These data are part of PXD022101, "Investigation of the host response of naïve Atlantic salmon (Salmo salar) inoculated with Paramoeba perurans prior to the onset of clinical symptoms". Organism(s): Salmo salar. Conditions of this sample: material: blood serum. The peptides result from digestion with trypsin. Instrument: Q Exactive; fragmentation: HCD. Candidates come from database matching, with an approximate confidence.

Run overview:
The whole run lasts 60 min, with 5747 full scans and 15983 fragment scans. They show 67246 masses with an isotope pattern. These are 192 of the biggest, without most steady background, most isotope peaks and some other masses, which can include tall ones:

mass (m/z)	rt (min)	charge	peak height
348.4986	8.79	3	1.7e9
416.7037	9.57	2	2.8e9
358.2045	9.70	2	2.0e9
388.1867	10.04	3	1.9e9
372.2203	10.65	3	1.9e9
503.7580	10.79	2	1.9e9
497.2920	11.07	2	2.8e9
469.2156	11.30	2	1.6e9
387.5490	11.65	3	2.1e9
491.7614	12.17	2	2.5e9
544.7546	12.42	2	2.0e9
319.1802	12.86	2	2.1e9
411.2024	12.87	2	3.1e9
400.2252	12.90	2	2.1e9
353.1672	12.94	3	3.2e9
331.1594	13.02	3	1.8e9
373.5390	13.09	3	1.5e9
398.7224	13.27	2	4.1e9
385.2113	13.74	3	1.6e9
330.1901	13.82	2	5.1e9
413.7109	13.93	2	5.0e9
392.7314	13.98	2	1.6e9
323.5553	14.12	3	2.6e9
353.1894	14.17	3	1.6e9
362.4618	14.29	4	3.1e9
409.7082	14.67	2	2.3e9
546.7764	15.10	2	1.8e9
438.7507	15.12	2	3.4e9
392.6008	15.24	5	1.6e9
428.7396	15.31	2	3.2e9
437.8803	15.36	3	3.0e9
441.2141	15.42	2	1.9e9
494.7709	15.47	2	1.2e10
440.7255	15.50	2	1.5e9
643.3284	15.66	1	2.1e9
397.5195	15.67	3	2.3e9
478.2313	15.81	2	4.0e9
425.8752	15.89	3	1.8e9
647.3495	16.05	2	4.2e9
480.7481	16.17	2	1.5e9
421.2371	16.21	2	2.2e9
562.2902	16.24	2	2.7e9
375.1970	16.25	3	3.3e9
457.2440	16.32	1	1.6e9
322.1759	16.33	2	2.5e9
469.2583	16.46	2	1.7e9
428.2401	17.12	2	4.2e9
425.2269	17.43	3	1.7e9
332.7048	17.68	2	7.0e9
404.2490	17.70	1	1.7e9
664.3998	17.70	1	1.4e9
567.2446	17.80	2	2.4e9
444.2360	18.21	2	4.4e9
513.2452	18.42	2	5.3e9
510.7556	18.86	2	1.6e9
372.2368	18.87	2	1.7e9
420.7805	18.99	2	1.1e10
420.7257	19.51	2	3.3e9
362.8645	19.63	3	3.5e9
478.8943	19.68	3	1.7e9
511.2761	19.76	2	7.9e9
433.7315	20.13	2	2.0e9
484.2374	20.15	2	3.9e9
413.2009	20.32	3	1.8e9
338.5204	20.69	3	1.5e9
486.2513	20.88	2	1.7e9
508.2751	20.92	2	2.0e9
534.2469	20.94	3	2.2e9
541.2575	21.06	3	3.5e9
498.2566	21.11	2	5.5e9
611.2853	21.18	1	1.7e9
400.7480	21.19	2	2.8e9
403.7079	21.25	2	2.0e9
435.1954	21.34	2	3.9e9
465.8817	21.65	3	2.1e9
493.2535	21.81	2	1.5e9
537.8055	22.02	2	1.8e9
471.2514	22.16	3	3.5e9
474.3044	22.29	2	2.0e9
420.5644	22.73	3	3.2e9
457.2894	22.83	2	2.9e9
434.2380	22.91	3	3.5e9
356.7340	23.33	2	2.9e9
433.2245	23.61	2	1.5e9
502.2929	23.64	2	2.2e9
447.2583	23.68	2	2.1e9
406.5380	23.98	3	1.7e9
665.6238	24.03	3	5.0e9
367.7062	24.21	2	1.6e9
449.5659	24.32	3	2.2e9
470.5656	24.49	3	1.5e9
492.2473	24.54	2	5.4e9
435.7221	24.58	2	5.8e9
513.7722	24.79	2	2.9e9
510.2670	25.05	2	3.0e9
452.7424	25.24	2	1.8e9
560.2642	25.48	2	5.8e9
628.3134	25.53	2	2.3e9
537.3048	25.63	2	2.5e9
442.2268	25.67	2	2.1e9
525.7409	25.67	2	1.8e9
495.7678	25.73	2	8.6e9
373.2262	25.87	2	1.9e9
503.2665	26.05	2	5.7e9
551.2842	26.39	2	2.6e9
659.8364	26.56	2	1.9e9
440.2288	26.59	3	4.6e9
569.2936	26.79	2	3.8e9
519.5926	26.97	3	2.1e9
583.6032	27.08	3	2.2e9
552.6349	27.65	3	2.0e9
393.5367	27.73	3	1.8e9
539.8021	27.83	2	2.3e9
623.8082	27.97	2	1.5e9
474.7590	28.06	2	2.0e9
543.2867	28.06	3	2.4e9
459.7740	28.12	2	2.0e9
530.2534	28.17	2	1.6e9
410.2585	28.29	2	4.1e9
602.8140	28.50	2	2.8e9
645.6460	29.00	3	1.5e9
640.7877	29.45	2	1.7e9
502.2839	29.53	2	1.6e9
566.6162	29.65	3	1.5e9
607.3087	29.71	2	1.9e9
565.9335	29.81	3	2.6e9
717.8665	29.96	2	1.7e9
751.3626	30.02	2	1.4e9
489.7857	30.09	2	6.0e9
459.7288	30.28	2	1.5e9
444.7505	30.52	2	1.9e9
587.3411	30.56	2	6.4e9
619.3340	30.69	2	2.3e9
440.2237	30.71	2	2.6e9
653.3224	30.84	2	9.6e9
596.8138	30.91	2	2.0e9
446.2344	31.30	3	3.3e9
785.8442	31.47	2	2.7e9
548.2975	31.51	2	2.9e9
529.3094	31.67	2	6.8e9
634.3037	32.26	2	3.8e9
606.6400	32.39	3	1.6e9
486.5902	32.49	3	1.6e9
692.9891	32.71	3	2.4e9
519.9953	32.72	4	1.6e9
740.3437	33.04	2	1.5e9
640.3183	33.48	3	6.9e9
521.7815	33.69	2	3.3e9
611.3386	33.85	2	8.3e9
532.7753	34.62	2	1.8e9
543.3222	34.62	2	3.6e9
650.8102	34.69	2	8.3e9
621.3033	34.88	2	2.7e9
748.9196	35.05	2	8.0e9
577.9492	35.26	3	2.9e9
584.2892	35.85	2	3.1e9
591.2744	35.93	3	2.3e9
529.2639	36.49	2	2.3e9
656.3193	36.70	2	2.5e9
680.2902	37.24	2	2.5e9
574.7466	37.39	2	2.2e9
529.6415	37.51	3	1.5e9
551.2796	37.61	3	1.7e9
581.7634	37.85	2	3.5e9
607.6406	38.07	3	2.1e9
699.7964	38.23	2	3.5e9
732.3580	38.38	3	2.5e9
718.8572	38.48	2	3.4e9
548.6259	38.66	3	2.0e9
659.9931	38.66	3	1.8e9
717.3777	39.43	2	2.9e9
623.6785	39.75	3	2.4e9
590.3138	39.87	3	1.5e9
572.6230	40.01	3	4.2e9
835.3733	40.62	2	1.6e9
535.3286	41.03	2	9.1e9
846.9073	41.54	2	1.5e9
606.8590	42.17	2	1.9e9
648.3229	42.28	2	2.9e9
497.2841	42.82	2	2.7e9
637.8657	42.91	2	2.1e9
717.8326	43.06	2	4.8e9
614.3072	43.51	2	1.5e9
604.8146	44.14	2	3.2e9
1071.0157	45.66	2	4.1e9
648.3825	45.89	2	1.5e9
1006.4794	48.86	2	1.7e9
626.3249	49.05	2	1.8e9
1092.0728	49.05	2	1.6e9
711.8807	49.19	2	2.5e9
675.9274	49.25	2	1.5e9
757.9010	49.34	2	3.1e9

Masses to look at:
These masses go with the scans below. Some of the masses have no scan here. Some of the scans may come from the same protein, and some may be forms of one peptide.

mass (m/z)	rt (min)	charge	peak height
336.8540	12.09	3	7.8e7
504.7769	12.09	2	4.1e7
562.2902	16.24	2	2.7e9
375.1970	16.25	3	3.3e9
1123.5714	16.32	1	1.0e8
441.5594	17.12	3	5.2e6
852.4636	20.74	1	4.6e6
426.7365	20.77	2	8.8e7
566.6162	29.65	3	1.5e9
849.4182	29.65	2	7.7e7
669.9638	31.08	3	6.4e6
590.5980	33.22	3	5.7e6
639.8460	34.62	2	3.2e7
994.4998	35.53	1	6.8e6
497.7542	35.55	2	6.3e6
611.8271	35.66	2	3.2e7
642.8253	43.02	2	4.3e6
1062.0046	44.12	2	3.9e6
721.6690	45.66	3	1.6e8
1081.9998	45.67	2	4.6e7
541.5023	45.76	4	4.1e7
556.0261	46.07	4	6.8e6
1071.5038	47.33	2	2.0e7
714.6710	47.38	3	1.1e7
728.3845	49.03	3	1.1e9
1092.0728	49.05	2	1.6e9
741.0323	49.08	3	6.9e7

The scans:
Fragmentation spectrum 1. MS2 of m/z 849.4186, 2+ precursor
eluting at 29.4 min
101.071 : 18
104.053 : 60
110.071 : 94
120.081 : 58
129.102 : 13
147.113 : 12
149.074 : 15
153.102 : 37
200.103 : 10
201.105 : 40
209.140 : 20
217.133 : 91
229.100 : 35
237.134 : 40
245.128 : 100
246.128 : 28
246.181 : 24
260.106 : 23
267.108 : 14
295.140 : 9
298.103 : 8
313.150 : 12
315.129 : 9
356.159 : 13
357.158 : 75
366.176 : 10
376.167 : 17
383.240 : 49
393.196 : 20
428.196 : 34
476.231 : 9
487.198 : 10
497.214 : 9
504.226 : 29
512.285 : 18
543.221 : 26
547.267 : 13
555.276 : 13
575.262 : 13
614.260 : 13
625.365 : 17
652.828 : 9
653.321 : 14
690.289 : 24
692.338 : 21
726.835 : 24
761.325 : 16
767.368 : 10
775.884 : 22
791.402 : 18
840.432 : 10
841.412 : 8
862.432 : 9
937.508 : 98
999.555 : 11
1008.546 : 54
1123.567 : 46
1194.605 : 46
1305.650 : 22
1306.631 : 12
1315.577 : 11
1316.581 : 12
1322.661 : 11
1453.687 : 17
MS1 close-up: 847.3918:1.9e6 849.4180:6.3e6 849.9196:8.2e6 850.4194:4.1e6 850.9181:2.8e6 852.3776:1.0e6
Proposed peptides:
1. FPMQADAPSQLEHVK [confident]
Peak identities:
101.071 : 18 (immonium Q)
104.053 : 60 (immonium M)
110.071 : 94 (immonium H)
120.081 : 58 (immonium F)
129.102 : 13 (y1-H2O)
147.113 : 12 (y1)
149.074 : 15 (none)
153.102 : 37 (none)
200.103 : 10 (int QA)
201.105 : 40 (int PM-CO)
209.140 : 20 (int HV-CO)
217.133 : 91 (a2)
229.100 : 35 (int PM)
237.134 : 40 (int HV)
245.128 : 100 (b2)
246.128 : 28 (none)
246.181 : 24 (y2)
260.106 : 23 (int MQ)
267.108 : 14 (int EH)
295.140 : 9 (int PSQ-H2O)
298.103 : 8 (none)
313.150 : 12 (int PSQ)
315.129 : 9 (int QAD)
356.159 : 13 (none)
357.158 : 75 (int PMQ)
366.176 : 10 (int EHV)
376.167 : 17 (b3)
383.240 : 49 (y3)
393.196 : 20 (none)
428.196 : 34 (int PMQA)
476.231 : 9 (a4)
487.198 : 10 (b4-NH3)
497.214 : 9 (none)
504.226 : 29 (b4)
512.285 : 18 (y4)
543.221 : 26 (int PMQAD)
547.267 : 13 (a5)
555.276 : 13 (int PSQLE)
575.262 : 13 (b5)
614.260 : 13 (int PMQADA)
625.365 : 17 (y5)
652.828 : 9 (y12-H2O(2+))
653.321 : 14 (y12-NH3(2+))
690.289 : 24 (b6)
692.338 : 21 (int PSQLEH)
726.835 : 24 (b13(2+))
761.325 : 16 (b7)
767.368 : 10 (none)
775.884 : 22 (y14(2+))
791.402 : 18 (none)
840.432 : 10 (none)
841.412 : 8 (none)
862.432 : 9 (none)
937.508 : 98 (y8)
999.555 : 11 (none)
1008.546 : 54 (y9)
1123.567 : 46 (y10)
1194.605 : 46 (y11)
1305.650 : 22 (y12-NH3)
1306.631 : 12 (none)
1315.577 : 11 (none)
1316.581 : 12 (none)
1322.661 : 11 (y12)
1453.687 : 17 (none)

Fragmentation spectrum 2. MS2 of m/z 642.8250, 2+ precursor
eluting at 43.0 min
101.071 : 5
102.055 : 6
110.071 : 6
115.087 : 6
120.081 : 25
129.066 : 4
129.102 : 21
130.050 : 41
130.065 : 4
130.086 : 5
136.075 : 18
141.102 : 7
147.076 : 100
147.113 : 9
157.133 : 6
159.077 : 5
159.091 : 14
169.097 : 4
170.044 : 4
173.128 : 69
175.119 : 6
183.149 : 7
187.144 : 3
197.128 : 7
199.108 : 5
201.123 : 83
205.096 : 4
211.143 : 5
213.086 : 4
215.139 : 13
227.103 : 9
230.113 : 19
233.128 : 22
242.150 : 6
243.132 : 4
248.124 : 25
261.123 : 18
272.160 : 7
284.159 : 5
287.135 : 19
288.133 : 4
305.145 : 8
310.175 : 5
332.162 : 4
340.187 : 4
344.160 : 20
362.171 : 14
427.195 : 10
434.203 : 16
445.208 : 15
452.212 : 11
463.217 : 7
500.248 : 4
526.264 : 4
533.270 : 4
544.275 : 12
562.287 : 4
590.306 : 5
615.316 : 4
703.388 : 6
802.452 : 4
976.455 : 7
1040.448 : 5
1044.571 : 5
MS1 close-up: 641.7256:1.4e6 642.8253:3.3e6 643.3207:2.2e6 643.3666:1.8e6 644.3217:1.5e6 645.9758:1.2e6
Proposed peptides:
1. SLAPYTTVFGTQ [confident]
Peak identities:
101.071 : 5 (immonium Q)
102.055 : 6 (none)
110.071 : 6 (none)
115.087 : 6 (none)
120.081 : 25 (immonium F)
129.066 : 4 (y1-H2O)
129.102 : 21 (none)
130.050 : 41 (y1-NH3)
130.065 : 4 (none)
130.086 : 5 (none)
136.075 : 18 (immonium Y)
141.102 : 7 (int AP-CO)
147.076 : 100 (y1)
147.113 : 9 (none)
157.133 : 6 (none)
159.077 : 5 (int GT)
159.091 : 14 (none)
169.097 : 4 (int AP)
170.044 : 4 (none)
173.128 : 69 (a2)
175.119 : 6 (none)
183.149 : 7 (none)
187.144 : 3 (none)
197.128 : 7 (none)
199.108 : 5 (none)
201.123 : 83 (b2)
205.096 : 4 (int FG)
211.143 : 5 (none)
213.086 : 4 (none)
215.139 : 13 (none)
227.103 : 9 (none)
230.113 : 19 (y2-H2O)
233.128 : 22 (int PY-CO)
242.150 : 6 (none)
243.132 : 4 (none)
248.124 : 25 (y2)
261.123 : 18 (int PY)
272.160 : 7 (b3)
284.159 : 5 (none)
287.135 : 19 (y3-H2O)
288.133 : 4 (none)
305.145 : 8 (y3)
310.175 : 5 (none)
332.162 : 4 (int APY)
340.187 : 4 (none)
344.160 : 20 (int PYT-H2O)
362.171 : 14 (int PYT)
427.195 : 10 (none)
434.203 : 16 (y4-H2O)
445.208 : 15 (none)
452.212 : 11 (y4)
463.217 : 7 (int PYTT)
500.248 : 4 (none)
526.264 : 4 (none)
533.270 : 4 (y5-H2O)
544.275 : 12 (none)
562.287 : 4 (int PYTTV)
590.306 : 5 (none)
615.316 : 4 (b6-H2O)
703.388 : 6 (none)
802.452 : 4 (none)
976.455 : 7 (none)
1040.448 : 5 (none)
1044.571 : 5 (none)

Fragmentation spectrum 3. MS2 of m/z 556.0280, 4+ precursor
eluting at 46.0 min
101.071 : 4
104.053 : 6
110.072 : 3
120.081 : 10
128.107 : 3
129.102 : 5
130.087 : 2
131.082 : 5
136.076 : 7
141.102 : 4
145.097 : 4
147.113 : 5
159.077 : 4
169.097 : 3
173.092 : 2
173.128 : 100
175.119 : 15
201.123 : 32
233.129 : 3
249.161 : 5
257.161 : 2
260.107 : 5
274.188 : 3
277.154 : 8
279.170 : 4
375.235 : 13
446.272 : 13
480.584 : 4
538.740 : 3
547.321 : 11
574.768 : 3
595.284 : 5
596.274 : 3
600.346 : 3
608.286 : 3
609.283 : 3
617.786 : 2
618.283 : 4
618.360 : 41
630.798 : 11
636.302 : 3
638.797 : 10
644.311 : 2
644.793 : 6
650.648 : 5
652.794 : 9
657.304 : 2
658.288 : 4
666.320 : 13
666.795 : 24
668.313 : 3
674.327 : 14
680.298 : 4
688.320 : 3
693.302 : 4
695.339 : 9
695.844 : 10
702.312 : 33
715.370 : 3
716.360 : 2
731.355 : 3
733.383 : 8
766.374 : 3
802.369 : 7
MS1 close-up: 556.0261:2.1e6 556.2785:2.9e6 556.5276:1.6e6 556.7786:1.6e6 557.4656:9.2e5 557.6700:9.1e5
Proposed peptides:
1. SLAPYTTVFGTQLADATATVR and a potassium ion in place of a proton (+37.956 Da), position not fixed by the fragments [possible]
Peak identities:
101.071 : 4 (immonium Q)
104.053 : 6 (none)
110.072 : 3 (none)
120.081 : 10 (immonium F)
128.107 : 3 (none)
129.102 : 5 (none)
130.087 : 2 (none)
131.082 : 5 (int GT-CO)
136.076 : 7 (immonium Y)
141.102 : 4 (int AP-CO)
145.097 : 4 (int AT-CO)
147.113 : 5 (none)
159.077 : 4 (int GT)
169.097 : 3 (int AP)
173.092 : 2 (int AT)
173.128 : 100 (a2)
175.119 : 15 (y1)
201.123 : 32 (b2)
233.129 : 3 (none)
249.161 : 5 (none)
257.161 : 2 (y2-NH3)
260.107 : 5 (none)
274.188 : 3 (y2)
277.154 : 8 (none)
279.170 : 4 (none)
375.235 : 13 (y3)
446.272 : 13 (y4)
480.584 : 4 (none)
538.740 : 3 (none)
547.321 : 11 (y5)
574.768 : 3 (none)
595.284 : 5 (none)
596.274 : 3 (none)
600.346 : 3 (y6-H2O)
608.286 : 3 (none)
609.283 : 3 (none)
617.786 : 2 (none)
618.283 : 4 (none)
618.360 : 41 (y6)
630.798 : 11 (none)
636.302 : 3 (none)
638.797 : 10 (none)
644.311 : 2 (none)
644.793 : 6 (none)
650.648 : 5 (none)
652.794 : 9 (none)
657.304 : 2 (none)
658.288 : 4 (none)
666.320 : 13 (none)
666.795 : 24 (none)
668.313 : 3 (none)
674.327 : 14 (none)
680.298 : 4 (none)
688.320 : 3 (none)
693.302 : 4 (none)
695.339 : 9 (none)
695.844 : 10 (none)
702.312 : 33 (none)
715.370 : 3 (none)
716.360 : 2 (b7-H2O)
731.355 : 3 (none)
733.383 : 8 (none)
766.374 : 3 (none)
802.369 : 7 (none)

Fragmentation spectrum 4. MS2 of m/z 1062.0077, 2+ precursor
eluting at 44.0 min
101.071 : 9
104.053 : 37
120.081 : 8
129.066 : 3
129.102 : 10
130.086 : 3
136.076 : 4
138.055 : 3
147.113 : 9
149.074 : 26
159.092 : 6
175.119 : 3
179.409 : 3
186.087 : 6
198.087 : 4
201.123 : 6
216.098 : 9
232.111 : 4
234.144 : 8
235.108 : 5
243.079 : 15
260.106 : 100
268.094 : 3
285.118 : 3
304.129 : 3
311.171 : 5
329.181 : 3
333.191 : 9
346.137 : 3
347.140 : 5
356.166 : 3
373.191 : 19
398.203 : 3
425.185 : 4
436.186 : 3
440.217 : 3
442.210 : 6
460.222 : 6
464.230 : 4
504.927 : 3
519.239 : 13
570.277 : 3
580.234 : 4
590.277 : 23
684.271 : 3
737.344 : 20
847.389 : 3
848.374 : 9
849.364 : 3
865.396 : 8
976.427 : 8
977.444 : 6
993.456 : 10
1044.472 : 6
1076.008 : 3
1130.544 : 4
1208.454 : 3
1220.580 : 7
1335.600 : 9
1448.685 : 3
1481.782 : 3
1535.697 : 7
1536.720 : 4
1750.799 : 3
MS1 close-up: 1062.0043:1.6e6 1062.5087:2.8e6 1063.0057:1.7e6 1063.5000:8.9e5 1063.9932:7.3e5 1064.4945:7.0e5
Proposed peptides:
1. MQLSQSLDNLQQFAD[-18.0106]STSK [possible]
2. MQLSQSLDNLQQFADS[-18.0106]TSK [unlikely]
3. MQLSQSLDNLQQFADST[-18.0106]SK [unlikely]
Peak identities (top candidate):
101.071 : 9 (immonium Q)
104.053 : 37 (immonium M)
120.081 : 8 (immonium F)
129.066 : 3 (none)
129.102 : 10 (y1-H2O)
130.086 : 3 (y1-NH3)
136.076 : 4 (none)
138.055 : 3 (none)
147.113 : 9 (y1)
149.074 : 26 (none)
159.092 : 6 (none)
175.119 : 3 (none)
179.409 : 3 (none)
186.087 : 6 (none)
198.087 : 4 (int SQ-H2O)
201.123 : 6 (int LS)
216.098 : 9 (int SQ)
232.111 : 4 (a2)
234.144 : 8 (y2)
235.108 : 5 (none)
243.079 : 15 (b2-NH3)
260.106 : 100 (b2)
268.094 : 3 (none)
285.118 : 3 (none)
304.129 : 3 (none)
311.171 : 5 (int QLS-H2O)
329.181 : 3 (int QLS)
333.191 : 9 (none)
346.137 : 3 (none)
347.140 : 5 (none)
356.166 : 3 (b3-NH3)
373.191 : 19 (b3)
398.203 : 3 (none)
425.185 : 4 (none)
436.186 : 3 (none)
440.217 : 3 (none)
442.210 : 6 (b4-H2O)
460.222 : 6 (b4)
464.230 : 4 (none)
504.927 : 3 (none)
519.239 : 13 (y5)
570.277 : 3 (b5-H2O)
580.234 : 4 (none)
590.277 : 23 (y6)
684.271 : 3 (none)
737.344 : 20 (y7)
847.389 : 3 (y8-H2O)
848.374 : 9 (y8-NH3)
849.364 : 3 (none)
865.396 : 8 (y8)
976.427 : 8 (y9-NH3)
977.444 : 6 (none)
993.456 : 10 (y9)
1044.472 : 6 (none)
1076.008 : 3 (none)
1130.544 : 4 (b10)
1208.454 : 3 (none)
1220.580 : 7 (y11)
1335.600 : 9 (y12)
1448.685 : 3 (y13)
1481.782 : 3 (none)
1535.697 : 7 (none)
1536.720 : 4 (none)
1750.799 : 3 (y16)

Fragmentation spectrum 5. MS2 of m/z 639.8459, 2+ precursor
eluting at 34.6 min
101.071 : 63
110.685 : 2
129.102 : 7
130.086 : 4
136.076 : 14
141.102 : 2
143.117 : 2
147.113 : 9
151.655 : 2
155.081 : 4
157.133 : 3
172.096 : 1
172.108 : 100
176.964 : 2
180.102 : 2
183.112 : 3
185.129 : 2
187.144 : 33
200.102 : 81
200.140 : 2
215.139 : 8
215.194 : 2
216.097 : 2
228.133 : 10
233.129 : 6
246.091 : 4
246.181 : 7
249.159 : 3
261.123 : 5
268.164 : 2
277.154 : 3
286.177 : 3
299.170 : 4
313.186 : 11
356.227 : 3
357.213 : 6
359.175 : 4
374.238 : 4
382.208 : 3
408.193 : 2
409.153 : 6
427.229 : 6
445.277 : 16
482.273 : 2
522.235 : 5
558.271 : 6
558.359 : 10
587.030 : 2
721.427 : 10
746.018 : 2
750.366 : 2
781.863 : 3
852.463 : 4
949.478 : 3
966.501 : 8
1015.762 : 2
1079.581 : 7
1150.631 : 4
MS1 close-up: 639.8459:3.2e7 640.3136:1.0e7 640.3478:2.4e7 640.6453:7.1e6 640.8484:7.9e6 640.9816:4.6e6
Proposed peptides:
1. [+57.0215]-AALNMYIAQVK [probable]
Peak identities:
101.071 : 63 (a1)
110.685 : 2 (none)
129.102 : 7 (y1-H2O)
130.086 : 4 (y1-NH3)
136.076 : 14 (immonium Y)
141.102 : 2 (none)
143.117 : 2 (none)
147.113 : 9 (y1)
151.655 : 2 (none)
155.081 : 4 (none)
157.133 : 3 (int AL-CO)
172.096 : 1 (none)
172.108 : 100 (a2)
176.964 : 2 (none)
180.102 : 2 (none)
183.112 : 3 (none)
185.129 : 2 (int AL)
187.144 : 33 (none)
200.102 : 81 (b2)
200.140 : 2 (int LN-CO)
215.139 : 8 (none)
215.194 : 2 (none)
216.097 : 2 (none)
228.133 : 10 (int LN)
233.129 : 6 (none)
246.091 : 4 (int NM)
246.181 : 7 (y2)
249.159 : 3 (int YI-CO)
261.123 : 5 (none)
268.164 : 2 (none)
277.154 : 3 (int YI)
286.177 : 3 (none)
299.170 : 4 (int ALN)
313.186 : 11 (b3)
356.227 : 3 (y3-H2O)
357.213 : 6 (y3-NH3)
359.175 : 4 (int LNM)
374.238 : 4 (y3)
382.208 : 3 (none)
408.193 : 2 (int MYI)
409.153 : 6 (int NMY)
427.229 : 6 (b4)
445.277 : 16 (y4)
482.273 : 2 (none)
522.235 : 5 (int LNMY)
558.271 : 6 (b5)
558.359 : 10 (y5)
587.030 : 2 (none)
721.427 : 10 (y6)
746.018 : 2 (none)
750.366 : 2 (none)
781.863 : 3 (none)
852.463 : 4 (y7)
949.478 : 3 (y8-NH3)
966.501 : 8 (y8)
1015.762 : 2 (none)
1079.581 : 7 (y9)
1150.631 : 4 (y10)

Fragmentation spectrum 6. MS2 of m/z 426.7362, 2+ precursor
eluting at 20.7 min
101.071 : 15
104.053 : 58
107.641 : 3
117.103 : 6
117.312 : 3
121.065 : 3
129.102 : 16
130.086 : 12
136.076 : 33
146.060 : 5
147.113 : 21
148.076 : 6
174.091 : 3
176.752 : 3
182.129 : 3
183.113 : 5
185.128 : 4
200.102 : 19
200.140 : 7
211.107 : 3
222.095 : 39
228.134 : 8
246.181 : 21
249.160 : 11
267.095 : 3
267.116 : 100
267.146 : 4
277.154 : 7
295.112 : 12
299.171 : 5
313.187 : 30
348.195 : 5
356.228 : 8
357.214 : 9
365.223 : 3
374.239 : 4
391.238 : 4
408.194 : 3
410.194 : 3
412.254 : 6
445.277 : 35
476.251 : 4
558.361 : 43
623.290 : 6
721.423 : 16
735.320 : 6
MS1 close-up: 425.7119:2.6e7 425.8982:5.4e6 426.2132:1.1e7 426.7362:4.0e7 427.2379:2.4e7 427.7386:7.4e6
Relative to scan 5, the neutral mass is about 426.22 Da lighter. The peaks in common include scan 5's y1, y2, y3, y4, y5 and y6.
Proposed peptides:
1. MYIAQVK [confident]
Peak identities:
101.071 : 15 (immonium Q)
104.053 : 58 (immonium M)
107.641 : 3 (none)
117.103 : 6 (none)
117.312 : 3 (none)
121.065 : 3 (none)
129.102 : 16 (y1-H2O)
130.086 : 12 (y1-NH3)
136.076 : 33 (immonium Y)
146.060 : 5 (none)
147.113 : 21 (y1)
148.076 : 6 (none)
174.091 : 3 (none)
176.752 : 3 (none)
182.129 : 3 (none)
183.113 : 5 (none)
185.128 : 4 (int IA)
200.102 : 19 (int AQ)
200.140 : 7 (int QV-CO)
211.107 : 3 (none)
222.095 : 39 (none)
228.134 : 8 (int QV)
246.181 : 21 (y2)
249.160 : 11 (int YI-CO)
267.095 : 3 (none)
267.116 : 100 (a2)
267.146 : 4 (none)
277.154 : 7 (int YI)
295.112 : 12 (b2)
299.171 : 5 (int AQV)
313.187 : 30 (int IAQ)
348.195 : 5 (none)
356.228 : 8 (y3-H2O)
357.214 : 9 (y3-NH3)
365.223 : 3 (none)
374.239 : 4 (y3)
391.238 : 4 (none)
408.194 : 3 (b3)
410.194 : 3 (none)
412.254 : 6 (int IAQV)
445.277 : 35 (y4)
476.251 : 4 (int YIAQ)
558.361 : 43 (y5)
623.290 : 6 (none)
721.423 : 16 (y6)
735.320 : 6 (none)

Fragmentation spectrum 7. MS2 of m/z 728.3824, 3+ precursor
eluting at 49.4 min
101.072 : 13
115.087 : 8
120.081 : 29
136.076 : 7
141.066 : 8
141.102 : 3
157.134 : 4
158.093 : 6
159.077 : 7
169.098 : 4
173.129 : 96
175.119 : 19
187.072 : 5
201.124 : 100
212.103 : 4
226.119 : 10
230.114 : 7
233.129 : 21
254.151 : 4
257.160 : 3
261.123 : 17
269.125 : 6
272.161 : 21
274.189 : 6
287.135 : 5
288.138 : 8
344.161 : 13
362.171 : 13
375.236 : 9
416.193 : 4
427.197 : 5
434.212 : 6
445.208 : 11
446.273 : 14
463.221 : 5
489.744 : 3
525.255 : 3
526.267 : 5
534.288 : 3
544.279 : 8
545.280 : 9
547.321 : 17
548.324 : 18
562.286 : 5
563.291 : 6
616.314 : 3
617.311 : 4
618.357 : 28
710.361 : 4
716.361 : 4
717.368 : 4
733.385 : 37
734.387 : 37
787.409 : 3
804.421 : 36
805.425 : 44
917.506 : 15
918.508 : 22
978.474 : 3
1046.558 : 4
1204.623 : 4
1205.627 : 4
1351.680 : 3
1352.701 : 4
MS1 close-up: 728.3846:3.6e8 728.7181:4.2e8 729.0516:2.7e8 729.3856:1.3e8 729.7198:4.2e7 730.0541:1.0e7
Proposed peptides:
1. SLAPYTTVFGTQLADATATVR [confident]
Peak identities:
101.072 : 13 (immonium Q)
115.087 : 8 (none)
120.081 : 29 (immonium F)
136.076 : 7 (immonium Y)
141.066 : 8 (int GT-H2O)
141.102 : 3 (int AP-CO)
157.134 : 4 (none)
158.093 : 6 (y1-NH3)
159.077 : 7 (int GT)
169.098 : 4 (int AP)
173.129 : 96 (a2)
175.119 : 19 (y1)
187.072 : 5 (int AD)
201.124 : 100 (b2)
212.103 : 4 (int TQ-H2O)
226.119 : 10 (none)
230.114 : 7 (int TQ)
233.129 : 21 (int PY-CO)
254.151 : 4 (b3-H2O)
257.160 : 3 (y2-NH3)
261.123 : 17 (int PY)
269.125 : 6 (int GTQ-H2O)
272.161 : 21 (b3)
274.189 : 6 (y2)
287.135 : 5 (int GTQ)
288.138 : 8 (none)
344.161 : 13 (int PYT-H2O)
362.171 : 13 (int PYT)
375.236 : 9 (y3)
416.193 : 4 (none)
427.197 : 5 (none)
434.212 : 6 (none)
445.208 : 11 (none)
446.273 : 14 (y4)
463.221 : 5 (int PYTT)
489.744 : 3 (none)
525.255 : 3 (none)
526.267 : 5 (none)
534.288 : 3 (none)
544.279 : 8 (none)
545.280 : 9 (none)
547.321 : 17 (y5)
548.324 : 18 (none)
562.286 : 5 (int PYTTV)
563.291 : 6 (none)
616.314 : 3 (none)
617.311 : 4 (none)
618.357 : 28 (y6)
710.361 : 4 (none)
716.361 : 4 (b7-H2O)
717.368 : 4 (none)
733.385 : 37 (y7)
734.387 : 37 (none)
787.409 : 3 (none)
804.421 : 36 (y8)
805.425 : 44 (none)
917.506 : 15 (y9)
918.508 : 22 (none)
978.474 : 3 (none)
1046.558 : 4 (none)
1204.623 : 4 (none)
1205.627 : 4 (none)
1351.680 : 3 (none)
1352.701 : 4 (none)

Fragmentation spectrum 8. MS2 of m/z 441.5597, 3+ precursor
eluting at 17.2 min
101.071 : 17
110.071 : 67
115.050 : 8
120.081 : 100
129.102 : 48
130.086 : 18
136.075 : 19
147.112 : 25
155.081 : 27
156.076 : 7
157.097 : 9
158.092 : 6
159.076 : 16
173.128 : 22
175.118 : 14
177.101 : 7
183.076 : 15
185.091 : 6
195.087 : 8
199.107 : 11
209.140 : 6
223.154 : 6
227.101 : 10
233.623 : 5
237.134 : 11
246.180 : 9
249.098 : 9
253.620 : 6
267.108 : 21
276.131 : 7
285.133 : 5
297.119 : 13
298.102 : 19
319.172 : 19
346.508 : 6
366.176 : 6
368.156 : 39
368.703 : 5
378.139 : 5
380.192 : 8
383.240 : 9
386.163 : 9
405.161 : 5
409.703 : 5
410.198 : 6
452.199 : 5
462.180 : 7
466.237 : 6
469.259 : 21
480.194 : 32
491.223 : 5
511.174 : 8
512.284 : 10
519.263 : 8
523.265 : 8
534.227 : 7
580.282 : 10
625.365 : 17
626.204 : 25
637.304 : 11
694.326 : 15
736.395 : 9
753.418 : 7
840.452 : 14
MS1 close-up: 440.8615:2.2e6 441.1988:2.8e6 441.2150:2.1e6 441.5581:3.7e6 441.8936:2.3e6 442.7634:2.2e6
Against scan 1, the neutral mass is about 375.17 Da lighter. Recurring here: scan 1's y1, y2, y3, y4 and y5. Moved by the same mass: scan 1's b7 to 386.163 (b4 here).
Proposed peptides:
1. QADAPSQLEHVK [confident]
Peak identities:
101.071 : 17 (a1)
110.071 : 67 (immonium H)
115.050 : 8 (none)
120.081 : 100 (none)
129.102 : 48 (y1-H2O)
130.086 : 18 (y1-NH3)
136.075 : 19 (none)
147.112 : 25 (y1)
155.081 : 27 (none)
156.076 : 7 (none)
157.097 : 9 (none)
158.092 : 6 (none)
159.076 : 16 (none)
173.128 : 22 (none)
175.118 : 14 (none)
177.101 : 7 (none)
183.076 : 15 (b2-NH3)
185.091 : 6 (none)
195.087 : 8 (none)
199.107 : 11 (none)
209.140 : 6 (none)
223.154 : 6 (none)
227.101 : 10 (none)
233.623 : 5 (none)
237.134 : 11 (none)
246.180 : 9 (y2)
249.098 : 9 (none)
253.620 : 6 (none)
267.108 : 21 (none)
276.131 : 7 (none)
285.133 : 5 (none)
297.119 : 13 (b3-H2O)
298.102 : 19 (b3-NH3)
319.172 : 19 (none)
346.508 : 6 (none)
366.176 : 6 (int EHV)
368.156 : 39 (b4-H2O)
368.703 : 5 (y6-NH3(2+))
378.139 : 5 (none)
380.192 : 8 (int LEH)
383.240 : 9 (y3)
386.163 : 9 (b4)
405.161 : 5 (none)
409.703 : 5 (none)
410.198 : 6 (none)
452.199 : 5 (none)
462.180 : 7 (none)
466.237 : 6 (none)
469.259 : 21 (y8(2+))
480.194 : 32 (none)
491.223 : 5 (none)
511.174 : 8 (none)
512.284 : 10 (y4)
519.263 : 8 (none)
523.265 : 8 (none)
534.227 : 7 (none)
580.282 : 10 (b11-NH3(2+))
625.365 : 17 (y5)
626.204 : 25 (none)
637.304 : 11 (none)
694.326 : 15 (none)
736.395 : 9 (y6-NH3)
753.418 : 7 (y6)
840.452 : 14 (y7)

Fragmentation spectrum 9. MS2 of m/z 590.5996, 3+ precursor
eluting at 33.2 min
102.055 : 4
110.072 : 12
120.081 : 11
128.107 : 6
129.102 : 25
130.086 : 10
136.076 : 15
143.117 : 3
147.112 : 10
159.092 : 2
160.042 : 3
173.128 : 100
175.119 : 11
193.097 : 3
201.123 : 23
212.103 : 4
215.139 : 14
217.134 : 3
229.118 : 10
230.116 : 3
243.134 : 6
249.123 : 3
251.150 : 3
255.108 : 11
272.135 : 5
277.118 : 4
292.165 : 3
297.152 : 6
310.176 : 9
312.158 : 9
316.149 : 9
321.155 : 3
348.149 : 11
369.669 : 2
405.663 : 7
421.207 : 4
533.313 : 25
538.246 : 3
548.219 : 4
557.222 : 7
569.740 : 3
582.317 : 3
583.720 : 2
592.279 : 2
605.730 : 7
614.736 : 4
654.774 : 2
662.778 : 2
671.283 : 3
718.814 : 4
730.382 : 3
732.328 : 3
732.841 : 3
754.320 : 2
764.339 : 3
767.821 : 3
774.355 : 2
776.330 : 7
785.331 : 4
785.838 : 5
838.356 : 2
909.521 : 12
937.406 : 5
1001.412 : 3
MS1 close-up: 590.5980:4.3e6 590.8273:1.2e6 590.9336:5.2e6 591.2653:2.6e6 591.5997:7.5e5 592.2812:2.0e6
Proposed peptides:
1. SIDLLDDTEYKEYK + a potassium ion in place of a proton (+37.956 Da) (site open) [probable]
Peak identities:
102.055 : 4 (immonium E)
110.072 : 12 (none)
120.081 : 11 (none)
128.107 : 6 (none)
129.102 : 25 (y1-H2O)
130.086 : 10 (y1-NH3)
136.076 : 15 (immonium Y)
143.117 : 3 (none)
147.112 : 10 (y1)
159.092 : 2 (none)
160.042 : 3 (none)
173.128 : 100 (a2)
175.119 : 11 (none)
193.097 : 3 (none)
201.123 : 23 (b2)
212.103 : 4 (none)
215.139 : 14 (none)
217.134 : 3 (none)
229.118 : 10 (int ID)
230.116 : 3 (none)
243.134 : 6 (none)
249.123 : 3 (none)
251.150 : 3 (none)
255.108 : 11 (none)
272.135 : 5 (none)
277.118 : 4 (none)
292.165 : 3 (y2-H2O)
297.152 : 6 (none)
310.176 : 9 (y2)
312.158 : 9 (none)
316.149 : 9 (b3)
321.155 : 3 (none)
348.149 : 11 (none)
369.669 : 2 (none)
405.663 : 7 (none)
421.207 : 4 (y3-H2O)
533.313 : 25 (none)
538.246 : 3 (y8(2+))
548.219 : 4 (none)
557.222 : 7 (none)
569.740 : 3 (none)
582.317 : 3 (none)
583.720 : 2 (none)
592.279 : 2 (none)
605.730 : 7 (y9-H2O(2+))
614.736 : 4 (y9(2+))
654.774 : 2 (none)
662.778 : 2 (y10-NH3(2+))
671.283 : 3 (y10(2+))
718.814 : 4 (y11-H2O(2+))
730.382 : 3 (y5)
732.328 : 3 (none)
732.841 : 3 (none)
754.320 : 2 (none)
764.339 : 3 (none)
767.821 : 3 (none)
774.355 : 2 (none)
776.330 : 7 (y12-H2O(2+))
785.331 : 4 (y12(2+))
785.838 : 5 (y12(2+) isotope)
838.356 : 2 (none)
909.521 : 12 (none)
937.406 : 5 (none)
1001.412 : 3 (none)

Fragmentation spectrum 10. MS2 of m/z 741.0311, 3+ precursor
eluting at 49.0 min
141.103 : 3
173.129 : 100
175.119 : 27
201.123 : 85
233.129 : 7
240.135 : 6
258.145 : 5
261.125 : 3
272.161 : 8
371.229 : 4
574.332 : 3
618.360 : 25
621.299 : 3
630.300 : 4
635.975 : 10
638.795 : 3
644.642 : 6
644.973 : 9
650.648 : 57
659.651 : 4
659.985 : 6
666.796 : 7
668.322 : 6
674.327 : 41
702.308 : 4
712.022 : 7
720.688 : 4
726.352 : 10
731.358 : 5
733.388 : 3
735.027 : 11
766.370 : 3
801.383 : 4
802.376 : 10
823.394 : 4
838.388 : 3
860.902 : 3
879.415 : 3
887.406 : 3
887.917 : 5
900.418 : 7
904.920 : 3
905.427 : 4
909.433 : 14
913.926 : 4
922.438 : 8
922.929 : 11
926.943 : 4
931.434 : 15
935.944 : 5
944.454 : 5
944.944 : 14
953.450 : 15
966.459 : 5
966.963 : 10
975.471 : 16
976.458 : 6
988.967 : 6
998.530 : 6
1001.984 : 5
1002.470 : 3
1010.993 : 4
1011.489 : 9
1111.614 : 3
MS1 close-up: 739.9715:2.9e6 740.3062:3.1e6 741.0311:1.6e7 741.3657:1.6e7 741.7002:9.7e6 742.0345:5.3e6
Proposed peptides: no peptide assigned

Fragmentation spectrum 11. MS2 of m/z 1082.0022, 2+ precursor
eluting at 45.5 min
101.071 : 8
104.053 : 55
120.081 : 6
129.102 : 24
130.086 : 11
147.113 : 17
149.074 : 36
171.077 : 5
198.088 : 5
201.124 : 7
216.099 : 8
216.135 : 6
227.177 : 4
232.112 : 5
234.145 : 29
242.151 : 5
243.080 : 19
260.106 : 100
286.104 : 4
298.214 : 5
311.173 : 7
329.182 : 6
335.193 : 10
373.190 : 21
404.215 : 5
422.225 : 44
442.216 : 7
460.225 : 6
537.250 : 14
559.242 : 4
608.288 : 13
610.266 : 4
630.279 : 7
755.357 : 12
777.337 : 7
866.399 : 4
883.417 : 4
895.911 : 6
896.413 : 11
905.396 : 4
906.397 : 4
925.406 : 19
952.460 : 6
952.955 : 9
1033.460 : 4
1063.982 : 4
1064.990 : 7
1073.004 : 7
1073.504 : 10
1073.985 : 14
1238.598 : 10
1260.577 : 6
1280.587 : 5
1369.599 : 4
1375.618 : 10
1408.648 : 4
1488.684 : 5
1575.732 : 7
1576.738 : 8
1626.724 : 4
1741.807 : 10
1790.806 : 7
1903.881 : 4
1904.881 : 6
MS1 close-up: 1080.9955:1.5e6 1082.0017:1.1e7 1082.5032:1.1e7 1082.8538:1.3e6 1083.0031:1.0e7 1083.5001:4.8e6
Proposed peptides:
1. MQLSQSLDNLQQFADSTSK + a sodium ion in place of a proton (+21.982 Da) (site open) [probable]
Peak identities:
101.071 : 8 (immonium Q)
104.053 : 55 (immonium M)
120.081 : 6 (immonium F)
129.102 : 24 (y1-H2O)
130.086 : 11 (y1-NH3)
147.113 : 17 (y1)
149.074 : 36 (none)
171.077 : 5 (none)
198.088 : 5 (int SQ-H2O)
201.124 : 7 (int LS)
216.099 : 8 (int SQ)
216.135 : 6 (y2-H2O)
227.177 : 4 (none)
232.112 : 5 (a2)
234.145 : 29 (y2)
242.151 : 5 (int QL)
243.080 : 19 (b2-NH3)
260.106 : 100 (b2)
286.104 : 4 (none)
298.214 : 5 (none)
311.173 : 7 (int QLS-H2O)
329.182 : 6 (int QLS)
335.193 : 10 (y3)
373.190 : 21 (b3)
404.215 : 5 (y4-H2O)
422.225 : 44 (y4)
442.216 : 7 (b4-H2O)
460.225 : 6 (b4)
537.250 : 14 (y5)
559.242 : 4 (none)
608.288 : 13 (y6)
610.266 : 4 (none)
630.279 : 7 (none)
755.357 : 12 (y7)
777.337 : 7 (none)
866.399 : 4 (y8-NH3)
883.417 : 4 (y8)
895.911 : 6 (y16(2+))
896.413 : 11 (y16(2+) isotope)
905.396 : 4 (none)
906.397 : 4 (none)
925.406 : 19 (b8)
952.460 : 6 (y17(2+))
952.955 : 9 (y17(2+) isotope)
1033.460 : 4 (none)
1063.982 : 4 (none)
1064.990 : 7 (none)
1073.004 : 7 (precursor-H2O(2+))
1073.504 : 10 (precursor-NH3(2+))
1073.985 : 14 (none)
1238.598 : 10 (y11)
1260.577 : 6 (none)
1280.587 : 5 (b11)
1369.599 : 4 (none)
1375.618 : 10 (y12)
1408.648 : 4 (b12)
1488.684 : 5 (y13)
1575.732 : 7 (y14)
1576.738 : 8 (y14 isotope)
1626.724 : 4 (none)
1741.807 : 10 (b15)
1790.806 : 7 (y16)
1903.881 : 4 (y17)
1904.881 : 6 (y17 isotope)

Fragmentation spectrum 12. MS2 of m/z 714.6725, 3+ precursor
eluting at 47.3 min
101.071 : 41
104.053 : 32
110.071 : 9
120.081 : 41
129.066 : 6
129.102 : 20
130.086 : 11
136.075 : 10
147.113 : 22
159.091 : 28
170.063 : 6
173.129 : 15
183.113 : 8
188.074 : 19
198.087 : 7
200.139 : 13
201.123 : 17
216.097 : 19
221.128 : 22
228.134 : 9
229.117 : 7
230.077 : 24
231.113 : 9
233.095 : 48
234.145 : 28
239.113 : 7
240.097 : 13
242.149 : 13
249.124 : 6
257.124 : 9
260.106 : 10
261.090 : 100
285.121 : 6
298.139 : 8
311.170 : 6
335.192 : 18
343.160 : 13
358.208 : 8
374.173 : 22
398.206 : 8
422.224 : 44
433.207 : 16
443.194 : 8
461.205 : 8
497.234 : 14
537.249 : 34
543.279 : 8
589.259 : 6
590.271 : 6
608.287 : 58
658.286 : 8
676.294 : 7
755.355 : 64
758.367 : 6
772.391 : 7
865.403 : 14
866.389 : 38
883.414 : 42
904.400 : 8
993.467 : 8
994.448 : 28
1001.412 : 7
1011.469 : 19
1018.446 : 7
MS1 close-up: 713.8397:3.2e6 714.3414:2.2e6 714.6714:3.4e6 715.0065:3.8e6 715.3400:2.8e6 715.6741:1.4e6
Compared with scan 11, the neutral mass is about 20.99 Da lighter. Recurring here: scan 11's y1, y2, y3, y4, y5, y6, y7 and y8. Moved by the same mass: that scan's b8 to 904.400.
Proposed peptides:
1. MQ[+0.9840]LSQSLDNLQQFADSTSK [confident]
Peak identities:
101.071 : 41 (immonium Q)
104.053 : 32 (immonium M)
110.071 : 9 (none)
120.081 : 41 (immonium F)
129.066 : 6 (none)
129.102 : 20 (y1-H2O)
130.086 : 11 (y1-NH3)
136.075 : 10 (none)
147.113 : 22 (y1)
159.091 : 28 (none)
170.063 : 6 (none)
173.129 : 15 (int LS-CO)
183.113 : 8 (int LS-H2O)
188.074 : 19 (none)
198.087 : 7 (int SQ-H2O)
200.139 : 13 (int NL-CO)
201.123 : 17 (int LS)
216.097 : 19 (int SQ)
221.128 : 22 (none)
228.134 : 9 (int NL)
229.117 : 7 (int LD)
230.077 : 24 (int DN)
231.113 : 9 (none)
233.095 : 48 (a2)
234.145 : 28 (y2)
239.113 : 7 (none)
240.097 : 13 (none)
242.149 : 13 (int LQ)
249.124 : 6 (none)
257.124 : 9 (int QQ)
260.106 : 10 (none)
261.090 : 100 (b2)
285.121 : 6 (none)
298.139 : 8 (none)
311.170 : 6 (none)
335.192 : 18 (y3)
343.160 : 13 (int LDN)
358.208 : 8 (none)
374.173 : 22 (b3)
398.206 : 8 (none)
422.224 : 44 (y4)
433.207 : 16 (y8-H2O(2+))
443.194 : 8 (b4-H2O)
461.205 : 8 (b4)
497.234 : 14 (y9-H2O(2+))
537.249 : 34 (y5)
543.279 : 8 (none)
589.259 : 6 (b5)
590.271 : 6 (y6-H2O)
608.287 : 58 (y6)
658.286 : 8 (b6-H2O)
676.294 : 7 (b6)
755.355 : 64 (y7)
758.367 : 6 (none)
772.391 : 7 (none)
865.403 : 14 (y8-H2O)
866.389 : 38 (y8-NH3)
883.414 : 42 (y8)
904.400 : 8 (b8)
993.467 : 8 (y9-H2O)
994.448 : 28 (y9-NH3)
1001.412 : 7 (b9-NH3)
1011.469 : 19 (y9)
1018.446 : 7 (b9)

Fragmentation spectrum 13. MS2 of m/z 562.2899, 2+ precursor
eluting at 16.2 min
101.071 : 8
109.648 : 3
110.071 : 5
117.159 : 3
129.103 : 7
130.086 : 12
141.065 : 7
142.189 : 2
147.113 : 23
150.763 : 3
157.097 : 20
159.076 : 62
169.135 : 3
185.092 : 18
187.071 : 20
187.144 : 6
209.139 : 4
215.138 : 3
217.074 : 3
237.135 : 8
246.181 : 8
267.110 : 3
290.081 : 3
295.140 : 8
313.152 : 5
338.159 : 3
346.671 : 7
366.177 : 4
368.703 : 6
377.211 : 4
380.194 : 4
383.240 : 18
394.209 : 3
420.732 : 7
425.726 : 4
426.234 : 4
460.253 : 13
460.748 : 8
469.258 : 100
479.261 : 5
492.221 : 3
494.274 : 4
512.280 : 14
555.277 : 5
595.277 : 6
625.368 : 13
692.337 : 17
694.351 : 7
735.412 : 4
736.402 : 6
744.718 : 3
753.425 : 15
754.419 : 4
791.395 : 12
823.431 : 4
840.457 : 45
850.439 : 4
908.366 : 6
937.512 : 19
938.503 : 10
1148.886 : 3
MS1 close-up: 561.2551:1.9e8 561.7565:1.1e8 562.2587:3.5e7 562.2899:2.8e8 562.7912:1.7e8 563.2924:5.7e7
Relative to scan 8, the neutral mass is about 199.09 Da lighter. The peaks in common include scan 8's y1, y2, y3, y4, y5, y6, y7 and y8(2+). Shifted by that mass: that scan's b4 to 187.071 (b2 here).
Proposed peptides:
1. DAPSQLEHVK [confident]
Peak identities:
101.071 : 8 (immonium Q)
109.648 : 3 (none)
110.071 : 5 (immonium H)
117.159 : 3 (none)
129.103 : 7 (y1-H2O)
130.086 : 12 (y1-NH3)
141.065 : 7 (none)
142.189 : 2 (none)
147.113 : 23 (y1)
150.763 : 3 (none)
157.097 : 20 (int PS-CO)
159.076 : 62 (a2)
169.135 : 3 (none)
185.092 : 18 (int PS)
187.071 : 20 (b2)
187.144 : 6 (none)
209.139 : 4 (int HV-CO)
215.138 : 3 (none)
217.074 : 3 (none)
237.135 : 8 (int HV)
246.181 : 8 (y2)
267.110 : 3 (int EH)
290.081 : 3 (none)
295.140 : 8 (int PSQ-H2O)
313.152 : 5 (int PSQ)
338.159 : 3 (none)
346.671 : 7 (none)
366.177 : 4 (int EHV)
368.703 : 6 (y6-NH3(2+))
377.211 : 4 (none)
380.194 : 4 (int LEH)
383.240 : 18 (y3)
394.209 : 3 (none)
420.732 : 7 (y7(2+))
425.726 : 4 (none)
426.234 : 4 (int PSQL)
460.253 : 13 (y8-H2O(2+))
460.748 : 8 (y8-NH3(2+))
469.258 : 100 (y8(2+))
479.261 : 5 (int LEHV)
492.221 : 3 (none)
494.274 : 4 (y4-H2O)
512.280 : 14 (y4)
555.277 : 5 (int PSQLE)
595.277 : 6 (b6-NH3)
625.368 : 13 (y5)
692.337 : 17 (int PSQLEH)
694.351 : 7 (none)
735.412 : 4 (y6-H2O)
736.402 : 6 (y6-NH3)
744.718 : 3 (none)
753.425 : 15 (y6)
754.419 : 4 (none)
791.395 : 12 (none)
823.431 : 4 (y7-NH3)
840.457 : 45 (y7)
850.439 : 4 (none)
908.366 : 6 (none)
937.512 : 19 (y8)
938.503 : 10 (none)
1148.886 : 3 (none)

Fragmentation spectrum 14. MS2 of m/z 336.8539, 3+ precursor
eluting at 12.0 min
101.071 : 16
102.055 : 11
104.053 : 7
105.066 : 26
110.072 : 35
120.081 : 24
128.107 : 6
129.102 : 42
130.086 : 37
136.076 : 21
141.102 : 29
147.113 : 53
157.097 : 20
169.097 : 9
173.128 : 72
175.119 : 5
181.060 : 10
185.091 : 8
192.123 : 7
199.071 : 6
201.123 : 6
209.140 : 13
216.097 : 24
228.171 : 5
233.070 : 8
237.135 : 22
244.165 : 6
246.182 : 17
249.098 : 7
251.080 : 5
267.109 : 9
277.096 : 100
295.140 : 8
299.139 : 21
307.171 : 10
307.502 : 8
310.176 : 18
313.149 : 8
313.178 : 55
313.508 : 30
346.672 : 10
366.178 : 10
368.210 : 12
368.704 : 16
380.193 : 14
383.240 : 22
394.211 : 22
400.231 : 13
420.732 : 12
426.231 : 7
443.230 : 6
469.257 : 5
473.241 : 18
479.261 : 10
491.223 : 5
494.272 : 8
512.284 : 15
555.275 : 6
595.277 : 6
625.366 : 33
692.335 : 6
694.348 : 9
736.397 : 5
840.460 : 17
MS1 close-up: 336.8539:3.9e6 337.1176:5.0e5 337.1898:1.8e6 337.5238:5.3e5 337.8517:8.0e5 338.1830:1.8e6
Against scan 13, this peptide measures about 115.03 Da lighter. The peaks in common include that scan's y1, y2, y3, y4, y5, y7, y7(2+) and y8(2+).
Proposed peptides:
1. APSQLEHVK [confident]
Peak identities:
101.071 : 16 (immonium Q)
102.055 : 11 (immonium E)
104.053 : 7 (none)
105.066 : 26 (none)
110.072 : 35 (immonium H)
120.081 : 24 (none)
128.107 : 6 (none)
129.102 : 42 (y1-H2O)
130.086 : 37 (y1-NH3)
136.076 : 21 (none)
141.102 : 29 (a2)
147.113 : 53 (y1)
157.097 : 20 (none)
169.097 : 9 (b2)
173.128 : 72 (none)
175.119 : 5 (none)
181.060 : 10 (none)
185.091 : 8 (none)
192.123 : 7 (y3(2+))
199.071 : 6 (none)
201.123 : 6 (none)
209.140 : 13 (none)
216.097 : 24 (none)
228.171 : 5 (y2-H2O)
233.070 : 8 (none)
237.135 : 22 (none)
244.165 : 6 (none)
246.182 : 17 (y2)
249.098 : 7 (none)
251.080 : 5 (none)
267.109 : 9 (none)
277.096 : 100 (none)
295.140 : 8 (int PSQ-H2O)
299.139 : 21 (none)
307.171 : 10 (none)
307.502 : 8 (none)
310.176 : 18 (none)
313.149 : 8 (int PSQ)
313.178 : 55 (y8(3+))
313.508 : 30 (none)
346.672 : 10 (none)
366.178 : 10 (b4-H2O)
368.210 : 12 (y6-H2O(2+))
368.704 : 16 (y6-NH3(2+))
380.193 : 14 (int LEH)
383.240 : 22 (y3)
394.211 : 22 (none)
400.231 : 13 (none)
420.732 : 12 (y7(2+))
426.231 : 7 (none)
443.230 : 6 (none)
469.257 : 5 (y8(2+))
473.241 : 18 (none)
479.261 : 10 (b5-H2O)
491.223 : 5 (none)
494.272 : 8 (y4-H2O)
512.284 : 15 (y4)
555.275 : 6 (int PSQLE)
595.277 : 6 (none)
625.366 : 33 (y5)
692.335 : 6 (int PSQLEH)
694.348 : 9 (none)
736.397 : 5 (y6-NH3)
840.460 : 17 (y7)

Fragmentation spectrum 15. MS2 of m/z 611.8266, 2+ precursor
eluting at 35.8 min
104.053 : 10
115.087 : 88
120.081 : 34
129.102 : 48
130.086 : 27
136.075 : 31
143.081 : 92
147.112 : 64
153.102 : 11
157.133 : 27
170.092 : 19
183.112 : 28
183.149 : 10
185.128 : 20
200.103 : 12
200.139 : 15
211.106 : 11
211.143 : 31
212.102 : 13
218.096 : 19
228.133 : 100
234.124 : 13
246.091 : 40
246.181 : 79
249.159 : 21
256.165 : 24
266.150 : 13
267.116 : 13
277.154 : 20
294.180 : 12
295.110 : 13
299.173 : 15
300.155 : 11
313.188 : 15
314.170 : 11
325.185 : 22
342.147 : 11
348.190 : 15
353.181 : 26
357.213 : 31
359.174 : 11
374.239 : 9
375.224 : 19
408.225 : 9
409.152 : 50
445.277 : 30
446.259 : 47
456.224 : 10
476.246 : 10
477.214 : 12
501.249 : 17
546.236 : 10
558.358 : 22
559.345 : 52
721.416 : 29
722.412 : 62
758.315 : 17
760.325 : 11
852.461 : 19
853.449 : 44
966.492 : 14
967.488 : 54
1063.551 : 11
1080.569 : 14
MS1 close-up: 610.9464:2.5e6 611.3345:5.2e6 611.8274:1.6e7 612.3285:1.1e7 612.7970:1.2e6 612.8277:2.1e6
Proposed peptides:
1. AALNMYIAQ[+0.9840]VK [probable]
Peak identities:
104.053 : 10 (immonium M)
115.087 : 88 (a2)
120.081 : 34 (none)
129.102 : 48 (y1-H2O)
130.086 : 27 (y1-NH3)
136.075 : 31 (immonium Y)
143.081 : 92 (b2)
147.112 : 64 (y1)
153.102 : 11 (none)
157.133 : 27 (int AL-CO)
170.092 : 19 (none)
183.112 : 28 (none)
183.149 : 10 (none)
185.128 : 20 (int AL)
200.103 : 12 (none)
200.139 : 15 (int LN-CO)
211.106 : 11 (none)
211.143 : 31 (none)
212.102 : 13 (none)
218.096 : 19 (int NM-CO)
228.133 : 100 (int LN)
234.124 : 13 (none)
246.091 : 40 (int NM)
246.181 : 79 (y2)
249.159 : 21 (int YI-CO)
256.165 : 24 (b3)
266.150 : 13 (none)
267.116 : 13 (int MY-CO)
277.154 : 20 (int YI)
294.180 : 12 (none)
295.110 : 13 (int MY)
299.173 : 15 (int ALN)
300.155 : 11 (int AQ[+0.9840]V)
313.188 : 15 (none)
314.170 : 11 (int IAQ[+0.9840])
325.185 : 22 (none)
342.147 : 11 (none)
348.190 : 15 (int YIA)
353.181 : 26 (b4-NH3)
357.213 : 31 (y3-H2O)
359.174 : 11 (int LNM)
374.239 : 9 (none)
375.224 : 19 (y3)
408.225 : 9 (none)
409.152 : 50 (int NMY)
445.277 : 30 (none)
446.259 : 47 (y4)
456.224 : 10 (none)
476.246 : 10 (none)
477.214 : 12 (none)
501.249 : 17 (b5)
546.236 : 10 (none)
558.358 : 22 (none)
559.345 : 52 (y5)
721.416 : 29 (none)
722.412 : 62 (y6)
758.315 : 17 (none)
760.325 : 11 (none)
852.461 : 19 (none)
853.449 : 44 (y7)
966.492 : 14 (none)
967.488 : 54 (y8)
1063.551 : 11 (y9-NH3)
1080.569 : 14 (y9)

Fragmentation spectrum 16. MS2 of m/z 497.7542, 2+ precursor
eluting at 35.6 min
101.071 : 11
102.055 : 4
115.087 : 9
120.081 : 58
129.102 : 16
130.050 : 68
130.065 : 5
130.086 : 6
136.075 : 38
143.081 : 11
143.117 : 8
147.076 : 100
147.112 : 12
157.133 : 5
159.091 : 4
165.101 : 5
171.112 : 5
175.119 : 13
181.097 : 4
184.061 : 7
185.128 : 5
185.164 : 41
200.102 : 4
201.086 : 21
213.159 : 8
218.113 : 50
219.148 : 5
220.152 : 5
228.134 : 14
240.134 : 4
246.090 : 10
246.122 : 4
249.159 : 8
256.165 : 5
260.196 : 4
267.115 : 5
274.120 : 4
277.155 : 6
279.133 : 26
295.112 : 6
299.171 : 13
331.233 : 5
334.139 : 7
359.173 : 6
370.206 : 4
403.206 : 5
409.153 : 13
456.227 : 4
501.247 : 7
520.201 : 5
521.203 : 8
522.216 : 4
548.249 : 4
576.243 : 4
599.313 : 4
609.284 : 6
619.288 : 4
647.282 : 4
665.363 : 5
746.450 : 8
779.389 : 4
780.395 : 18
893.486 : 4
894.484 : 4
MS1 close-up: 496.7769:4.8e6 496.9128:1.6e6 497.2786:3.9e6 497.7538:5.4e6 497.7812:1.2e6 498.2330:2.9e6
Compared with scan 15, the neutral mass is about 228.14 Da lighter. Recurring here: that scan's b2, b3 and b5. Shifted by that mass: scan 15's y3 to 147.076 (y1 here), y4 to 218.113 (y2 here).
Proposed peptides:
1. AALNMYIAQ [confident]
Peak identities:
101.071 : 11 (immonium Q)
102.055 : 4 (none)
115.087 : 9 (a2)
120.081 : 58 (none)
129.102 : 16 (none)
130.050 : 68 (y1-NH3)
130.065 : 5 (none)
130.086 : 6 (none)
136.075 : 38 (immonium Y)
143.081 : 11 (b2)
143.117 : 8 (none)
147.076 : 100 (y1)
147.112 : 12 (none)
157.133 : 5 (int AL-CO)
159.091 : 4 (none)
165.101 : 5 (none)
171.112 : 5 (none)
175.119 : 13 (none)
181.097 : 4 (none)
184.061 : 7 (none)
185.128 : 5 (int AL)
185.164 : 41 (none)
200.102 : 4 (y2-H2O)
201.086 : 21 (y2-NH3)
213.159 : 8 (none)
218.113 : 50 (y2)
219.148 : 5 (none)
220.152 : 5 (none)
228.134 : 14 (int LN)
240.134 : 4 (none)
246.090 : 10 (int NM)
246.122 : 4 (none)
249.159 : 8 (int YI-CO)
256.165 : 5 (b3)
260.196 : 4 (none)
267.115 : 5 (int MY-CO)
274.120 : 4 (none)
277.155 : 6 (int YI)
279.133 : 26 (none)
295.112 : 6 (int MY)
299.171 : 13 (int ALN)
331.233 : 5 (none)
334.139 : 7 (none)
359.173 : 6 (int LNM)
370.206 : 4 (b4)
403.206 : 5 (none)
409.153 : 13 (int NMY)
456.227 : 4 (none)
501.247 : 7 (b5)
520.201 : 5 (none)
521.203 : 8 (none)
522.216 : 4 (none)
548.249 : 4 (none)
576.243 : 4 (none)
599.313 : 4 (none)
609.284 : 6 (none)
619.288 : 4 (none)
647.282 : 4 (b6-NH3)
665.363 : 5 (none)
746.450 : 8 (none)
779.389 : 4 (none)
780.395 : 18 (none)
893.486 : 4 (none)
894.484 : 4 (none)

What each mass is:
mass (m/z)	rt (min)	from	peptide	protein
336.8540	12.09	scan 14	APSQLEHVK	Apolipoprotein A-I isoform X1 (A0A1S3NQ06)
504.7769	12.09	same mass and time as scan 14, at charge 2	APSQLEHVK	Apolipoprotein A-I isoform X1 (A0A1S3NQ06)
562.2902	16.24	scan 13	DAPSQLEHVK	Apolipoprotein A-I isoform X1 (A0A1S3NQ06)
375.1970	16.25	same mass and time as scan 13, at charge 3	DAPSQLEHVK	Apolipoprotein A-I isoform X1 (A0A1S3NQ06)
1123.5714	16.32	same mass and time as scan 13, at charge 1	DAPSQLEHVK	Apolipoprotein A-I isoform X1 (A0A1S3NQ06)
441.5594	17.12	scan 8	QADAPSQLEHVK	Apolipoprotein A-I isoform X1 (A0A1S3NQ06)
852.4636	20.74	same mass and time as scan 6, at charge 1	MYIAQVK	Apolipoprotein A-I isoform X1 (A0A1S3NQ06)
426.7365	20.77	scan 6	MYIAQVK	Apolipoprotein A-I isoform X1 (A0A1S3NQ06)
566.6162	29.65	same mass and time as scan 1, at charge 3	FPMQADAPSQLEHVK	Apolipoprotein A-I isoform X1 (A0A1S3NQ06)
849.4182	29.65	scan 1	FPMQADAPSQLEHVK	Apolipoprotein A-I isoform X1 (A0A1S3NQ06)
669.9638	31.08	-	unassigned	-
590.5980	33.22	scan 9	SIDLLDDTEYKEYK + a potassium ion in place of a proton (+37.956 Da) (site open)	Apolipoprotein A-I isoform X1 (A0A1S3NQ06)
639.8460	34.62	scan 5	[+57.0215]-AALNMYIAQVK	Apolipoprotein A-I isoform X1 (A0A1S3NQ06)
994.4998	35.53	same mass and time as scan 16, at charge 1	AALNMYIAQ	Apolipoprotein A-I isoform X1 (A0A1S3NQ06)
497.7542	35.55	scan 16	AALNMYIAQ	Apolipoprotein A-I isoform X1 (A0A1S3NQ06)
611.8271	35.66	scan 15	AALNMYIAQ[+0.9840]VK	Apolipoprotein A-I isoform X1 (A0A1S3NQ06)
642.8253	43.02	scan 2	SLAPYTTVFGTQ	Apolipoprotein A-I isoform X1 (A0A1S3NQ06)
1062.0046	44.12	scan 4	MQLSQSLDNLQQFAD[-18.0106]STSK (site uncertain)	Apolipoprotein A-I isoform X1 (A0A1S3NQ06)
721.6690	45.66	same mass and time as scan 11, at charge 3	MQLSQSLDNLQQFADSTSK + a sodium ion in place of a proton (+21.982 Da) (site open)	Apolipoprotein A-I isoform X1 (A0A1S3NQ06)
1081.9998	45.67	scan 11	MQLSQSLDNLQQFADSTSK and a sodium ion in place of a proton (+21.982 Da), position not fixed by the fragments	Apolipoprotein A-I isoform X1 (A0A1S3NQ06)
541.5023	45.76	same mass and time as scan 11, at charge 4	MQLSQSLDNLQQFADSTSK with a sodium ion in place of a proton (+21.982 Da) (unlocalised)	Apolipoprotein A-I isoform X1 (A0A1S3NQ06)
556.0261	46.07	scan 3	SLAPYTTVFGTQLADATATVR with a potassium ion in place of a proton (+37.956 Da); the site is not settled (only a guess)	Apolipoprotein A-I isoform X1 (A0A1S3NQ06), if the peptide is right
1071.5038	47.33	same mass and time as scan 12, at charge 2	MQ[+0.9840]LSQSLDNLQQFADSTSK	Apolipoprotein A-I isoform X1 (A0A1S3NQ06)
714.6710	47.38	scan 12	MQ[+0.9840]LSQSLDNLQQFADSTSK	Apolipoprotein A-I isoform X1 (A0A1S3NQ06)
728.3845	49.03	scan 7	SLAPYTTVFGTQLADATATVR	Apolipoprotein A-I isoform X1 (A0A1S3NQ06)
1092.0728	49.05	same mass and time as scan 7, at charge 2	SLAPYTTVFGTQLADATATVR	Apolipoprotein A-I isoform X1 (A0A1S3NQ06)
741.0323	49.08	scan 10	unassigned	-

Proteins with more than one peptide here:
- Scans 1, 2, 4, 5, 6, 7, 8, 9, 11, 12, 13, 14, 15 and 16: 11 peptides of Apolipoprotein A-I isoform X1 (LOC100136573, A0A1S3NQ06). These scans cover residues 19-44 and 50-103 of its 262 residues. Scan 3 may belong here too.